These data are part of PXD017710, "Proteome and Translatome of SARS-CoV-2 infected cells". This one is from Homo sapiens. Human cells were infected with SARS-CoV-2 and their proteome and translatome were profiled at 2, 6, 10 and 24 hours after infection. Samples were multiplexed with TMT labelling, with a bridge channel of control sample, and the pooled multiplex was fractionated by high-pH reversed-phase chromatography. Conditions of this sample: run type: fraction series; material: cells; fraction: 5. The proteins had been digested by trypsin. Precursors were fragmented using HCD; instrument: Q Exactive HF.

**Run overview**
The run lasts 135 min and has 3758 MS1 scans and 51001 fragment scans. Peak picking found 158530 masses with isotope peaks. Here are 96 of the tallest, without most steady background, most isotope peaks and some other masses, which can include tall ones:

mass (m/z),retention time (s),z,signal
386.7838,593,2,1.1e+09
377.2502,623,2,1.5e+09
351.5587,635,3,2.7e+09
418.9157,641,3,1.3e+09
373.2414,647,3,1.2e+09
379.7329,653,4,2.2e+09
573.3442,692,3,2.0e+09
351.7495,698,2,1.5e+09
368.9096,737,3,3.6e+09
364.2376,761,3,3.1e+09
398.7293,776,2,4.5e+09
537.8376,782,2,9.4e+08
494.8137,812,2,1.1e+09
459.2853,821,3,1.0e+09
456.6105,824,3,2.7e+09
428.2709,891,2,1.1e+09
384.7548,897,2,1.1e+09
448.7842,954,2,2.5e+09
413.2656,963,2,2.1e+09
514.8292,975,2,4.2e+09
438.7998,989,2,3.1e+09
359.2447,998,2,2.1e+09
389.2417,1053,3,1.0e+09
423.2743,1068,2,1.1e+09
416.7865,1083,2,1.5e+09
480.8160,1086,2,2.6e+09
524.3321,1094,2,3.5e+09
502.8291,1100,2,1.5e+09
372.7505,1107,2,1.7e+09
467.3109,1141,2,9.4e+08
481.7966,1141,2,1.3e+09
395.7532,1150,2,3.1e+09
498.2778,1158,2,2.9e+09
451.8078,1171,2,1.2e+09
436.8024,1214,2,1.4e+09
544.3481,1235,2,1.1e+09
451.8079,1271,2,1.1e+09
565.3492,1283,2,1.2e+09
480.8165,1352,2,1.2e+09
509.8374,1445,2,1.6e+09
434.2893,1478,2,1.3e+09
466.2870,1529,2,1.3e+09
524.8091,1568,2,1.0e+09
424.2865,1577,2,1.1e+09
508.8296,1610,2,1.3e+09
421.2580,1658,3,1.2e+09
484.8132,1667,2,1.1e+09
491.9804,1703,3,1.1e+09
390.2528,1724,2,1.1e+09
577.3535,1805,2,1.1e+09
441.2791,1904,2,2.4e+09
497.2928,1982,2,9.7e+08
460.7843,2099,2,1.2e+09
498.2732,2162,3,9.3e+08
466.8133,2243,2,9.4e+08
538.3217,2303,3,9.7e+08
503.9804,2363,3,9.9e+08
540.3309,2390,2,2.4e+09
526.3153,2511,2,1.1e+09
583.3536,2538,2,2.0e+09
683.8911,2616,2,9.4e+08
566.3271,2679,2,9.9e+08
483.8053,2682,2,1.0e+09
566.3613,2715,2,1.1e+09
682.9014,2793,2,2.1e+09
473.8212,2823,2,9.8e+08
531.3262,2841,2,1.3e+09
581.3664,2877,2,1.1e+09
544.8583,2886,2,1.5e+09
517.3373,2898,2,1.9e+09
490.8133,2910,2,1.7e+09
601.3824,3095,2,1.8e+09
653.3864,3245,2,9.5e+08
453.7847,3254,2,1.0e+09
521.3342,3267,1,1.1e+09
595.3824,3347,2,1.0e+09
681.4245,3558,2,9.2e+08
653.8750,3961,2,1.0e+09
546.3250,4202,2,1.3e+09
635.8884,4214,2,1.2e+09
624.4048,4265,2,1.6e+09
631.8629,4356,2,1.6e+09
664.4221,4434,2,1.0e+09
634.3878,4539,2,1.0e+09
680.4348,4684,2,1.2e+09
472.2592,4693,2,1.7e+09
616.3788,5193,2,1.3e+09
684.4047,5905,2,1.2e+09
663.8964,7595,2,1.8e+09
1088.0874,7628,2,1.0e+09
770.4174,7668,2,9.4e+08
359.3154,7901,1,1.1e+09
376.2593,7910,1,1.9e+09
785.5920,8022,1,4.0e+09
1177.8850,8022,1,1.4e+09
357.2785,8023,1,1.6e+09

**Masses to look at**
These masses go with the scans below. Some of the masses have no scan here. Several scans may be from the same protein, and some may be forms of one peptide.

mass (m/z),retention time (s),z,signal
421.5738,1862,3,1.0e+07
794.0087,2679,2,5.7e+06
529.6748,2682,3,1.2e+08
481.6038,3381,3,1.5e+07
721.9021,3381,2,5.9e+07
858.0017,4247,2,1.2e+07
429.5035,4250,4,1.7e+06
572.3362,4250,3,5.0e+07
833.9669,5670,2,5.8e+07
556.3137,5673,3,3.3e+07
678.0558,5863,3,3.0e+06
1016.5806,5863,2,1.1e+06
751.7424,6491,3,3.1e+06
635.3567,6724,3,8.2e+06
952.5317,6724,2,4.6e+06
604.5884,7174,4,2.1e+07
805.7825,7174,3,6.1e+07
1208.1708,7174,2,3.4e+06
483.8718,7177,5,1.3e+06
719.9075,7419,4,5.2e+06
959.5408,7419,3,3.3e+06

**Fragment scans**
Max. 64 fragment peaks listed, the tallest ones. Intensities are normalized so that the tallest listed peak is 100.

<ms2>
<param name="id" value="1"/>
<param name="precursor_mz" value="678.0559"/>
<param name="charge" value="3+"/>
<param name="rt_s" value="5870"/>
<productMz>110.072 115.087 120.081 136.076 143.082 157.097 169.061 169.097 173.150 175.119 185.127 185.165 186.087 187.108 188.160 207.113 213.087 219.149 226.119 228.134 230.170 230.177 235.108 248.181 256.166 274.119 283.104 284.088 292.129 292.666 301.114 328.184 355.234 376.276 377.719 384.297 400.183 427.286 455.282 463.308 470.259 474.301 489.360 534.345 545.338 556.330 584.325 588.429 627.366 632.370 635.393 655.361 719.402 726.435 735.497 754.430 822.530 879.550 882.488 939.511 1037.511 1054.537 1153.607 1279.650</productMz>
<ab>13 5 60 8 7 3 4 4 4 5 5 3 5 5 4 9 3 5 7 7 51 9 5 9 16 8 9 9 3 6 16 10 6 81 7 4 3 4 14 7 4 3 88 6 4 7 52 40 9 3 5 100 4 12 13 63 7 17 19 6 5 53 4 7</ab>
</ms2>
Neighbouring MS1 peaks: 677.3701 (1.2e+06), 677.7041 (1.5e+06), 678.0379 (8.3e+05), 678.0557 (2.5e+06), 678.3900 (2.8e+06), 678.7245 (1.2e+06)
What each peak is: 120.081 (immonium F) | 157.097 (internal VG) | 186.087 (internal QG) | 207.113 (internal SF-CO) | 228.134 (internal VQ) | 230.170 (intact tag) | 235.108 (internal SF) | 274.119 (internal GSF-H2O) | 292.129 (internal GSF) | 301.114 (internal QGD) | 376.276 (y1) | 400.183 (internal VQGD) | 427.286 (a2) | 455.282 (b2) | 489.360 (y2) | 556.330 (a3) | 584.325 (b3) | 588.429 (y3) | 627.366 (a4) | 655.361 (b4) | 726.435 (a5) | 735.497 (y4) | 754.430 (b5) | 822.530 (y5) | 879.550 (y6) | 882.488 (b6) | 939.511 (b7) | 1037.511 (b8-NH3) | 1054.537 (b8) | 1153.607 (b9) | 1279.650 (b11-H2O)
Potential peptides: {"(+229.16)-PQEAVQGDVGSFVLK(+229.16)": "high, 99%"}

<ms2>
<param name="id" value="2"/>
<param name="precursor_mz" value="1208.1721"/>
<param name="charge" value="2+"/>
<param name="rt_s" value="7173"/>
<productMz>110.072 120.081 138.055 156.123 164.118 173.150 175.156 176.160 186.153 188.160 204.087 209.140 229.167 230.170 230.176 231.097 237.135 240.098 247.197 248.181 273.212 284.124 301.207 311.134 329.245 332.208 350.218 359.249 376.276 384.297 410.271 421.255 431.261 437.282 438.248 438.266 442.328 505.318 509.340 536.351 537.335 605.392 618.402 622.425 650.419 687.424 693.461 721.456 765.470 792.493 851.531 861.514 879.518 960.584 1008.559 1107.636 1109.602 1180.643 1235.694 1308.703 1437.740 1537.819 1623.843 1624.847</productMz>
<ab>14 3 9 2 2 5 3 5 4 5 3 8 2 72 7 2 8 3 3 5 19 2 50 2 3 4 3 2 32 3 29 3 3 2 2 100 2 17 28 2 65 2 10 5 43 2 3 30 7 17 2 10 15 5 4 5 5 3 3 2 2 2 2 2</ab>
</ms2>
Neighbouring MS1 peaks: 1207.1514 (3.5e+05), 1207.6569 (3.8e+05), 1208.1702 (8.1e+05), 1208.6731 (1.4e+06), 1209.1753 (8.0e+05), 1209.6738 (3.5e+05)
What each peak is: 110.072 (immonium H) | 120.081 (immonium F) | 209.140 (internal HV-CO) | 230.170 (intact tag) | 231.097 (internal TE) | 237.135 (internal HV) | 273.212 (a1) | 301.207 (b1) | 350.218 (internal HVL) | 359.249 (y1-NH3) | 376.276 (y1) | 410.271 (a2) | 421.255 (internal HVLA) | 438.266 (b2) | 505.318 (y2) | 509.340 (a3) | 537.335 (b3) | 618.402 (y3) | 622.425 (a4) | 650.419 (b4) | 693.461 (a5) | 721.456 (b5) | 765.470 (y4) | 792.493 (b6) | 851.531 (a7) | 861.514 (b7-H2O) | 879.518 (b7) | 960.584 (b8-H2O) | 1008.559 (y6) | 1107.636 (b9) | 1109.602 (y7) | 1180.643 (y8) | 1235.694 (b10) | 1308.703 (y9) | 1437.740 (y10) | 1623.843 (y12) | 1624.847 (y12 M+1)
Potential peptides: {"(+229.16)-AHVLAASVEQATENFLEK(+229.16)": "high, 99%"}

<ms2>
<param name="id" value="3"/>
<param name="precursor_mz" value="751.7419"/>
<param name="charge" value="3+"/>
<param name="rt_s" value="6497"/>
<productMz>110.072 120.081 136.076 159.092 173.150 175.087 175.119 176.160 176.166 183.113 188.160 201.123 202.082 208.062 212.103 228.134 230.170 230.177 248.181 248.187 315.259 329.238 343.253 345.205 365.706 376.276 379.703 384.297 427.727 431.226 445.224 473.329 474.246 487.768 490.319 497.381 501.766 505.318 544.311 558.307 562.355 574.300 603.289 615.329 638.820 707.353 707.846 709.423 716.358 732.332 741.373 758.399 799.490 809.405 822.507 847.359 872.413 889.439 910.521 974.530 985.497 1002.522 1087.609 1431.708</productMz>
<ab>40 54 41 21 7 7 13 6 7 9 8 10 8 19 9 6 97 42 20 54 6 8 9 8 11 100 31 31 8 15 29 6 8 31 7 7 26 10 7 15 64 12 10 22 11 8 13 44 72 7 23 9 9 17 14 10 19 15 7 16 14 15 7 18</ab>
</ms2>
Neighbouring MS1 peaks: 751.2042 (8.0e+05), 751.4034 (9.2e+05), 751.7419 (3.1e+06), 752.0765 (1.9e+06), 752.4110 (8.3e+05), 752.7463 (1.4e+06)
What each peak is: 120.081 (immonium F) | 159.092 (immonium W) | 202.082 (internal NS) | 228.134 (internal LN) | 230.170 (intact tag) | 376.276 (y1) | 379.703 (b4^2) | 445.224 (b5^2) | 501.766 (b6^2) | 558.307 (b7^2) | 562.355 (y2) | 615.329 (b8^2) | 707.353 (b10-H2O^2) | 707.846 (b10-NH3^2) | 709.423 (y3) | 716.358 (b10^2) | 741.373 (b4-NH3) | 758.399 (b4) | 822.507 (y4) | 872.413 (b5-NH3) | 889.439 (b5) | 974.530 (a6) | 985.497 (b6-NH3) | 1002.522 (b6) | 1431.708 (b10)
Potential peptides: {"(+229.16)-NREEMLLNSDIFWK(+229.16)": "high, 99%"}

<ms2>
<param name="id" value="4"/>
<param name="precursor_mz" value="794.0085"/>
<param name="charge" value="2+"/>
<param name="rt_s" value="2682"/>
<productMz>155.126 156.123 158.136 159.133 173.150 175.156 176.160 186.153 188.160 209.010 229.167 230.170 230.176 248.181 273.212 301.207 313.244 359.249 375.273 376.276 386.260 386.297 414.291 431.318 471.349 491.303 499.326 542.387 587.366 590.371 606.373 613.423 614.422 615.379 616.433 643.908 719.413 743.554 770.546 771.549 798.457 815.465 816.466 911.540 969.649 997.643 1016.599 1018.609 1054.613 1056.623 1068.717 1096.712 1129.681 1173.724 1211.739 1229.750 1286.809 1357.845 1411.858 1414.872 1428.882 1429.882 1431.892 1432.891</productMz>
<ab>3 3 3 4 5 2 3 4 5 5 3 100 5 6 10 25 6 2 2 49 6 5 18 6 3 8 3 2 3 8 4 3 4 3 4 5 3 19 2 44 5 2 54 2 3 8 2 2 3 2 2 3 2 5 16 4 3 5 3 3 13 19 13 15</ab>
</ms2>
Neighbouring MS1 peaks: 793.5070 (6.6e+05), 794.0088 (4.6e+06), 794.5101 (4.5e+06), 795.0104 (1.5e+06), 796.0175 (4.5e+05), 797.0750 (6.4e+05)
What each peak is: 230.170 (intact tag) | 273.212 (a1) | 301.207 (b1) | 359.249 (y1-NH3) | 376.276 (y1) | 386.297 (a2) | 414.291 (b2) | 471.349 (internal LK(+229.16)) | 491.303 (y2) | 499.326 (b5^2) | 587.366 (y6^2) | 590.371 (y3) | 606.373 (b7^2) | 643.908 (y7^2) | 719.413 (y4) | 743.554 (a3) | 771.549 (b3) | 798.457 (y5-H2O) | 816.466 (y5) | 969.649 (a5) | 997.643 (b5) | 1068.717 (a6) | 1096.712 (b6) | 1173.724 (y6) | 1211.739 (b7) | 1286.809 (y7)
Potential peptides: {"(+229.16)-ALK(+229.16)PEVDK(+229.16)": "high, 99%"}

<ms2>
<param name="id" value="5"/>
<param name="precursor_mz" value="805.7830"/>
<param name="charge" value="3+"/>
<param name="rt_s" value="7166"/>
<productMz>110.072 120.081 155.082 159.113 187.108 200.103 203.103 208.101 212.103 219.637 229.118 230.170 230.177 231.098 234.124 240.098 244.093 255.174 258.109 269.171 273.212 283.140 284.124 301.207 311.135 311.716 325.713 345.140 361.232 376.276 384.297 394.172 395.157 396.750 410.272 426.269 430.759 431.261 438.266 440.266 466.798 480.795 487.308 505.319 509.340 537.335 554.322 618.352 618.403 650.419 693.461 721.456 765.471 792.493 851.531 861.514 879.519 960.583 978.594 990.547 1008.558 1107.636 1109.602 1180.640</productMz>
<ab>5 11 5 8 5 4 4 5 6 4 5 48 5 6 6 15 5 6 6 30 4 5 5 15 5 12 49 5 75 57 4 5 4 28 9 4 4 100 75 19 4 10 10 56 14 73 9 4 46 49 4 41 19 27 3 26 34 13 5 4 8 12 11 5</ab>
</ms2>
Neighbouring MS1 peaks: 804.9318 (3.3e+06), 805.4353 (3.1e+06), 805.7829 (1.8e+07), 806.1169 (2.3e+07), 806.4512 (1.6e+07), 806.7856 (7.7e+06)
The same neutral mass as scan 2, in a different charge state and at about the same time. Shared peaks include scan 2's b9, y1, y2, y3, y4, y6, y7 and y8.
What each peak is: 110.072 (immonium H) | 120.081 (immonium F) | 159.113 (internal SV-CO) | 187.108 (internal SV) | 200.103 (internal QA) | 203.103 (internal TE-CO) | 219.637 (b2^2) | 229.118 (internal VE) | 230.170 (intact tag) | 231.098 (internal TE) | 240.098 (internal EQ-H2O) | 244.093 (internal EN) | 258.109 (internal EQ) | 269.171 (b3^2) | 273.212 (a1) | 301.207 (b1) | 325.713 (b4^2) | 345.140 (internal TEN) | 361.232 (b5^2) | 376.276 (y1) | 396.750 (b6^2) | 410.272 (a2) | 431.261 (b7-H2O^2) | 438.266 (b2) | 440.266 (b7^2) | 480.795 (b8-H2O^2) | 487.308 (y2-H2O) | 505.319 (y2) | 509.340 (a3) | 537.335 (b3) | 554.322 (b9^2) | 618.352 (b10^2) | 618.403 (y3) | 650.419 (b4) | 693.461 (a5) | 721.456 (b5) | 765.471 (y4) | 792.493 (b6) | 851.531 (a7) | 861.514 (b7-H2O) | 879.519 (b7) | 960.583 (b8-H2O) | 978.594 (b8) | 990.547 (y6-H2O) | 1008.558 (y6) | 1107.636 (b9) | 1109.602 (y7) | 1180.640 (y8)
Potential peptides: {"(+229.16)-AHVLAASVEQATENFLEK(+229.16)": "fairly high, 95%"}

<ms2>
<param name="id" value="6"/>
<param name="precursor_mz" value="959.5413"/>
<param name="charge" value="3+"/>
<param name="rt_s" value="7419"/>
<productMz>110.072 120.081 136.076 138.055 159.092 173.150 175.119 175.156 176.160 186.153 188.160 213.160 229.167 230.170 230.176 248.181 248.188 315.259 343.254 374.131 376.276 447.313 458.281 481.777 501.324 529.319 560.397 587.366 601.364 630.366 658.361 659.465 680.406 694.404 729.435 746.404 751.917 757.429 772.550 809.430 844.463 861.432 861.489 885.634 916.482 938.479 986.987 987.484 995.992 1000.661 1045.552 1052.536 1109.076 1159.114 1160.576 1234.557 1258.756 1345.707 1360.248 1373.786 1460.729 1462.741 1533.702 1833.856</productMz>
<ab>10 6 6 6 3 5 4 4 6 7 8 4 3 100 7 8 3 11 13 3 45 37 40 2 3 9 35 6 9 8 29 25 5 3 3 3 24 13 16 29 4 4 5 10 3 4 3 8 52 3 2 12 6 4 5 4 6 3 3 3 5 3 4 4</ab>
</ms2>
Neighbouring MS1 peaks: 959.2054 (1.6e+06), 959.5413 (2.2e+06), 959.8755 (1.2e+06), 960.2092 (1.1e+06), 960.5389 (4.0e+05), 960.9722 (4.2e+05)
What each peak is: 159.092 (immonium W) | 213.160 (internal IV) | 230.170 (intact tag) | 315.259 (a1) | 343.254 (b1) | 374.131 (internal DSGN) | 376.276 (y1) | 447.313 (y2) | 458.281 (b2) | 501.324 (a3) | 529.319 (b3) | 560.397 (y3) | 601.364 (b7^2) | 630.366 (a4) | 658.361 (b4) | 659.465 (y4) | 694.404 (b8^2) | 729.435 (a5) | 746.404 (internal SK(+229.16)WD) | 751.917 (b9^2) | 757.429 (b5) | 772.550 (y5) | 809.430 (b10^2) | 844.463 (b6) | 885.634 (y6) | 938.479 (b13^2) | 986.987 (b14-H2O^2) | 987.484 (b14-NH3^2) | 995.992 (b14^2) | 1000.661 (y7) | 1052.536 (b15^2) | 1109.076 (b16^2) | 1258.756 (y10) | 1373.786 (y11)
Potential peptides: {"(+229.16)-LDAEVSK(+229.16)WDDSGNDIIVLAK(+229.16) at M+1": "high, 99%"}

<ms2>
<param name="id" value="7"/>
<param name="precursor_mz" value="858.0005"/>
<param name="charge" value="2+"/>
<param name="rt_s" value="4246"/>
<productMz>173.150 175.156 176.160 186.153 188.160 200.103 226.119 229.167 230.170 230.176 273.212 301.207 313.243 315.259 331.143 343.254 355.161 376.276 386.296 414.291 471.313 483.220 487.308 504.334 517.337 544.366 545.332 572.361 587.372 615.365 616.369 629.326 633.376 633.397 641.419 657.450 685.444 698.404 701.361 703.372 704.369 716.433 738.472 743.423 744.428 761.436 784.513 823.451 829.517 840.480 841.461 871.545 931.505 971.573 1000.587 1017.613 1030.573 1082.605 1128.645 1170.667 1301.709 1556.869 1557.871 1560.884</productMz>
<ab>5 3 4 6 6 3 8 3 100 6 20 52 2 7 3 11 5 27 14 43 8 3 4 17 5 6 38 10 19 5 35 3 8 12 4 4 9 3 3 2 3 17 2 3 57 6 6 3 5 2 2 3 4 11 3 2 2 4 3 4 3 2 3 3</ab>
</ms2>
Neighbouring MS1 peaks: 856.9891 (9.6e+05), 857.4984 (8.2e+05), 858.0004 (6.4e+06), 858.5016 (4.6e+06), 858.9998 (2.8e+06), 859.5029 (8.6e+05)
What each peak is: 200.103 (internal AQ) | 226.119 (internal PQ) | 230.170 (intact tag) | 273.212 (a1) | 301.207 (b1) | 331.143 (internal MAQ) | 355.161 (internal PQE) | 376.276 (y1) | 386.296 (a2) | 414.291 (b2) | 483.220 (internal PQEQ) | 487.308 (y2-NH3) | 504.334 (y2) | 517.337 (a3) | 545.332 (b3) | 615.365 (y3-H2O) | 616.369 (b4) | 633.376 (y3) | 716.433 (a5) | 743.423 (y4-H2O) | 744.428 (b5) | 761.436 (y4) | 840.480 (b6-NH3) | 841.461 (y5-NH3) | 971.573 (y6) | 1170.667 (y8) | 1301.709 (y9)
Potential peptides: {"(+229.16)-AIMAQLPQEQK(+229.16)": "high, 99%"}

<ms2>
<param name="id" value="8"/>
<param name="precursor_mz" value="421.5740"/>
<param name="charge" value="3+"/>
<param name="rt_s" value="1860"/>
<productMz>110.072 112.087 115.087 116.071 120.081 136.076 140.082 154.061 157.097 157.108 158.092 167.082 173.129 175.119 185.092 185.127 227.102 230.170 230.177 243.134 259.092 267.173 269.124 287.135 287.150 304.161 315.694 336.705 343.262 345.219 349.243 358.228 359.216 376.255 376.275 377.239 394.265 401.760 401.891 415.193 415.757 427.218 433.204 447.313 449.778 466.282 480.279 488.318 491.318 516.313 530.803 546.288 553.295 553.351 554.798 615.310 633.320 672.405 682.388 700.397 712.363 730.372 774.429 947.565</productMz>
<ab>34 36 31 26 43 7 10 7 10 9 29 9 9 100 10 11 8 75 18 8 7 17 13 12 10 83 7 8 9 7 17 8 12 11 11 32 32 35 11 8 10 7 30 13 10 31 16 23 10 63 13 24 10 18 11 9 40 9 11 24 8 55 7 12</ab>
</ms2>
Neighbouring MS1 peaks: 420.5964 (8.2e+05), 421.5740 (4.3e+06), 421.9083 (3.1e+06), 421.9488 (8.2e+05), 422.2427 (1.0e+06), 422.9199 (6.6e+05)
What each peak is: 112.087 (immonium R-NH3) | 120.081 (immonium F) | 157.097 (internal PS-CO) | 157.108 (y1-H2O) | 158.092 (y1-NH3) | 167.082 (internal PS-H2O) | 175.119 (y1) | 185.092 (internal PS) | 230.170 (intact tag) | 243.134 (internal LE) | 259.092 (internal EE) | 267.173 (b2^2) | 287.135 (y2-NH3) | 304.161 (y2) | 349.243 (a1) | 359.216 (b4^2) | 377.239 (b1) | 415.193 (y3-H2O) | 415.757 (b5^2) | 427.218 (internal PSLE) | 433.204 (y3) | 480.279 (b6^2) | 516.313 (b2-NH3) | 546.288 (y4) | 615.310 (y5-H2O) | 633.320 (y5) | 700.397 (b4-NH3) | 712.363 (y6-H2O) | 730.372 (y6)
Potential peptides: {"(+229.16)-FRPSLEER": "high, 99%"}

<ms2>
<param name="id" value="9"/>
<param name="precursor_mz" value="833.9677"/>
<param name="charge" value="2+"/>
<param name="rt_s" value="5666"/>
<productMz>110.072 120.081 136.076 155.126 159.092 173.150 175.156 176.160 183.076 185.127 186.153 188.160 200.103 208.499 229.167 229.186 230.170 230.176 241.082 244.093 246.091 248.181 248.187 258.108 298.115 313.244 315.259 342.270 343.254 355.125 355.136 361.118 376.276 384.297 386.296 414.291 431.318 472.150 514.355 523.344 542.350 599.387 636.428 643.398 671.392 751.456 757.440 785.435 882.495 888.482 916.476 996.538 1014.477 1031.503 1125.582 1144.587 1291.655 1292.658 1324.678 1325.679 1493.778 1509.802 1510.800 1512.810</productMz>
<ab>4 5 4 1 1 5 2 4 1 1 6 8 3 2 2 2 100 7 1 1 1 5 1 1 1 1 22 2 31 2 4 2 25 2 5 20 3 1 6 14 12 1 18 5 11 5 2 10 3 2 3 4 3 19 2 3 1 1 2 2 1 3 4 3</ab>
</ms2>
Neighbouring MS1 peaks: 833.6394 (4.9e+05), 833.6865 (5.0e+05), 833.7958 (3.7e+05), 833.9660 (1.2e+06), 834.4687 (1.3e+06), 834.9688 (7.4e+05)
What each peak is: 120.081 (immonium F) | 200.103 (internal AQ) | 230.170 (intact tag) | 244.093 (internal EN) | 246.091 (internal NM) | 258.108 (internal QE) | 315.259 (a1) | 343.254 (b1) | 361.118 (internal NMD) | 376.276 (y1) | 386.296 (a2) | 414.291 (b2) | 514.355 (a3) | 523.344 (y2) | 542.350 (b3) | 636.428 (y3) | 643.398 (a4) | 671.392 (b4) | 751.456 (y4) | 757.440 (a5) | 785.435 (b5) | 882.495 (y5) | 888.482 (a6) | 916.476 (b6) | 996.538 (y6) | 1014.477 (b7-NH3) | 1031.503 (b7) | 1125.582 (y7) | 1144.587 (b8) | 1291.655 (b9) | 1292.658 (b9 M+1) | 1324.678 (y9) | 1325.679 (y9 M+1)
Potential peptides: {"(+229.16)-LAQENMDLFK(+229.16)": "high, 99%"}

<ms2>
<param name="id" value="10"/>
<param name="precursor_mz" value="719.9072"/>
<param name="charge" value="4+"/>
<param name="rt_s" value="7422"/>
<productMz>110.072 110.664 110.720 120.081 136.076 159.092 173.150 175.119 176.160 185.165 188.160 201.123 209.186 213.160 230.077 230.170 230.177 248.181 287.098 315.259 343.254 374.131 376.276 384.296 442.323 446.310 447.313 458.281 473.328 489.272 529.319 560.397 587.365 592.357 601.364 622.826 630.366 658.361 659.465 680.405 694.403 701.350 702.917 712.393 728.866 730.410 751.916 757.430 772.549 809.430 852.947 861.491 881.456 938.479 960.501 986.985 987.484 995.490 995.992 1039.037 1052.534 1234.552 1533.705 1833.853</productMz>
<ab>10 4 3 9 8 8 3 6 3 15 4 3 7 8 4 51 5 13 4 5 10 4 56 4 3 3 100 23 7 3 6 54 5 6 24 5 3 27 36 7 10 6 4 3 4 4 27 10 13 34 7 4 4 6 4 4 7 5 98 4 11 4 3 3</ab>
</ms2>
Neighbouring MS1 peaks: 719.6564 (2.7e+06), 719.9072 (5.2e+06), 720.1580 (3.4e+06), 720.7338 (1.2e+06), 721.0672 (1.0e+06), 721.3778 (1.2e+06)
What each peak is: 159.092 (immonium W) | 185.165 (internal IV-CO) | 213.160 (internal IV) | 230.077 (internal ND) | 230.170 (intact tag) | 287.098 (internal GND) | 315.259 (a1) | 343.254 (b1) | 374.131 (internal DSGN) | 376.276 (y1) | 447.313 (y2) | 458.281 (b2) | 529.319 (b3) | 560.397 (y3) | 592.357 (b7-H2O^2) | 601.364 (b7^2) | 630.366 (a4) | 658.361 (b4) | 659.465 (y4) | 694.403 (b8^2) | 751.916 (b9^2) | 757.430 (b5) | 772.549 (y5) | 809.430 (b10^2) | 852.947 (b11^2) | 881.456 (b12^2) | 938.479 (b13^2) | 986.985 (b14-H2O^2) | 987.484 (b14-NH3^2) | 995.992 (b14^2) | 1052.534 (b15^2)
Potential peptides: {"(+229.16)-LDAEVSK(+229.16)WDDSGNDIIVLAK(+229.16) at M+1": "high, 99%"}

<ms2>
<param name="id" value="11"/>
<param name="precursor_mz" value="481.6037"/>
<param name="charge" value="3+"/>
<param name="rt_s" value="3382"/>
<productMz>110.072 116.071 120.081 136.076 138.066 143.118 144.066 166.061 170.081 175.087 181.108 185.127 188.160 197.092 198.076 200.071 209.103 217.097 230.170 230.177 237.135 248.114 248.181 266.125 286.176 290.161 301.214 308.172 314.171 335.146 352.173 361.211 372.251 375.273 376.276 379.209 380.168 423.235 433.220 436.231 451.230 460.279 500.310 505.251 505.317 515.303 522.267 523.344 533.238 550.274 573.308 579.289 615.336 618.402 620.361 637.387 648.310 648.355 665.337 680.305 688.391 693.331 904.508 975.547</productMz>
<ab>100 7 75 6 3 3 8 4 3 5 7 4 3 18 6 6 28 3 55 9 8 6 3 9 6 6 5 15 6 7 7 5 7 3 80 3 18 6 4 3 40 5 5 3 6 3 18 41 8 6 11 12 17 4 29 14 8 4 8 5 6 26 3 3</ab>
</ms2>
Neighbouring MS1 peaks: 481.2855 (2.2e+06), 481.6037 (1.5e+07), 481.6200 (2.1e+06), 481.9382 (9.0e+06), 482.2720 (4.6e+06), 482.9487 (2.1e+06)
What each peak is: 110.072 (immonium H) | 116.071 (a1) | 120.081 (immonium F) | 144.066 (b1) | 181.108 (internal HA-CO) | 197.092 (b2-H2O) | 209.103 (internal HA) | 230.170 (intact tag) | 237.135 (internal VH) | 266.125 (internal HAG) | 286.176 (a3) | 308.172 (internal AVH) | 314.171 (b3) | 376.276 (y1) | 379.209 (internal AVHA) | 380.168 (internal HAGN) | 423.235 (a4) | 433.220 (b4-H2O) | 451.230 (b4) | 522.267 (b5) | 523.344 (y2) | 579.289 (b6) | 620.361 (y3-NH3) | 637.387 (y3) | 665.337 (a7) | 693.331 (b7) | 904.508 (y6-NH3) | 975.547 (y7-NH3)
Potential peptides: {"(+42.01)-TAVHAGNINFK(+229.16)": "high, 99%"}

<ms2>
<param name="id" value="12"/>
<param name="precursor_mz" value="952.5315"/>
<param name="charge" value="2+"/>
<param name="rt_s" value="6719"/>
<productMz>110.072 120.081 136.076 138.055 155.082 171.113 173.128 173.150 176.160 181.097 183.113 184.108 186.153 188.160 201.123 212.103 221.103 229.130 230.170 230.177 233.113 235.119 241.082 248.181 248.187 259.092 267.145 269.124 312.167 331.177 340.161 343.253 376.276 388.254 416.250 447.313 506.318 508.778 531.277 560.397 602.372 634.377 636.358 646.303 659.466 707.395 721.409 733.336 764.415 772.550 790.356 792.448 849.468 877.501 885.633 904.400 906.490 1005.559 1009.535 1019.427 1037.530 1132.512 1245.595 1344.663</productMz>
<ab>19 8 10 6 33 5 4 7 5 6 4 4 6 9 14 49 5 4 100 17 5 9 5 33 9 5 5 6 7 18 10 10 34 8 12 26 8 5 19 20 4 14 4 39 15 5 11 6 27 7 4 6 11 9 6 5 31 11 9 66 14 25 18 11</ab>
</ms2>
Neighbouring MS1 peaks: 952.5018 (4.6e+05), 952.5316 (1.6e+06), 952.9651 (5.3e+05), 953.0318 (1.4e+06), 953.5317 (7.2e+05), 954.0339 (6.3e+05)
What each peak is: 230.170 (intact tag) | 376.276 (y1) | 388.254 (a1) | 416.250 (b1) | 447.313 (y2) | 531.277 (b2) | 560.397 (y3) | 646.303 (b3) | 659.466 (y4) | 733.336 (b4) | 772.550 (y5) | 790.356 (b5) | 885.633 (y6) | 904.400 (b6) | 1019.427 (b7) | 1132.512 (b8) | 1245.595 (b9) | 1344.663 (b10)
Potential peptides: {"(+229.16)-WDDSGNDIIVLAK(+229.16)": "high, 99%"}

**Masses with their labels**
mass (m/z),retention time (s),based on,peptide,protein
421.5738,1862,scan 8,(+229.16)-FRPSLEER,CTNNA1 (or a close relative)
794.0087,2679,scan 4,(+229.16)-ALK(+229.16)PEVDK(+229.16),CTNNA1
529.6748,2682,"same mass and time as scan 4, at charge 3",(+229.16)-ALK(+229.16)PEVDK(+229.16),CTNNA1
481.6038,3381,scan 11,(+42.01)-TAVHAGNINFK(+229.16),CTNNA1
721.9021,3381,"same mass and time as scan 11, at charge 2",(+42.01)-TAVHAGNINFK(+229.16),CTNNA1
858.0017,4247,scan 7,(+229.16)-AIMAQLPQEQK(+229.16),CTNNA1
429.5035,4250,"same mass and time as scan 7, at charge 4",(+229.16)-AIMAQLPQEQK(+229.16),CTNNA1
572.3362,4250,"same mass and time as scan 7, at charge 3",(+229.16)-AIMAQLPQEQK(+229.16),CTNNA1
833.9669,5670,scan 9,(+229.16)-LAQENMDLFK(+229.16),CTNNA1
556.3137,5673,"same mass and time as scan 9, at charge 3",(+229.16)-LAQENMDLFK(+229.16),CTNNA1
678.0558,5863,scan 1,(+229.16)-PQEAVQGDVGSFVLK(+229.16),ILVBL
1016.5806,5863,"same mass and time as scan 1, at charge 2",(+229.16)-PQEAVQGDVGSFVLK(+229.16),ILVBL
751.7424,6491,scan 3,(+229.16)-NREEMLLNSDIFWK(+229.16),ILVBL
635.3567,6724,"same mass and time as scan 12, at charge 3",(+229.16)-WDDSGNDIIVLAK(+229.16),CTNNA1 (or a close relative)
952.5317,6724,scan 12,(+229.16)-WDDSGNDIIVLAK(+229.16),CTNNA1 (or a close relative)
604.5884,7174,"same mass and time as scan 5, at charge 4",(+229.16)-AHVLAASVEQATENFLEK(+229.16),CTNNA1
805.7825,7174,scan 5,(+229.16)-AHVLAASVEQATENFLEK(+229.16),CTNNA1
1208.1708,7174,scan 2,(+229.16)-AHVLAASVEQATENFLEK(+229.16),CTNNA1
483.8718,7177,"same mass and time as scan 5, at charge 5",(+229.16)-AHVLAASVEQATENFLEK(+229.16),CTNNA1
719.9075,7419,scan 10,(+229.16)-LDAEVSK(+229.16)WDDSGNDIIVLAK(+229.16) at M+1,CTNNA1
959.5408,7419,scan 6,(+229.16)-LDAEVSK(+229.16)WDDSGNDIIVLAK(+229.16) at M+1,CTNNA1

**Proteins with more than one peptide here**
- Scans 1 and 3: 2 peptides of 2-hydroxyacyl-CoA lyase 2 (ILVBL, A1L0T0). These scans cover residues 376-404 of its 632 residues.
- Scans 2, 4, 5, 6, 7, 8, 9, 10, 11 and 12: 8 peptides of Catenin alpha-1 (CTNNA1, P35221). These scans cover residues 2-12, 58-75, 179-186, 301-308, 479-488, 671-681 and 698-717 of its 906 residues. 2 of the peptides could also come from a close relative.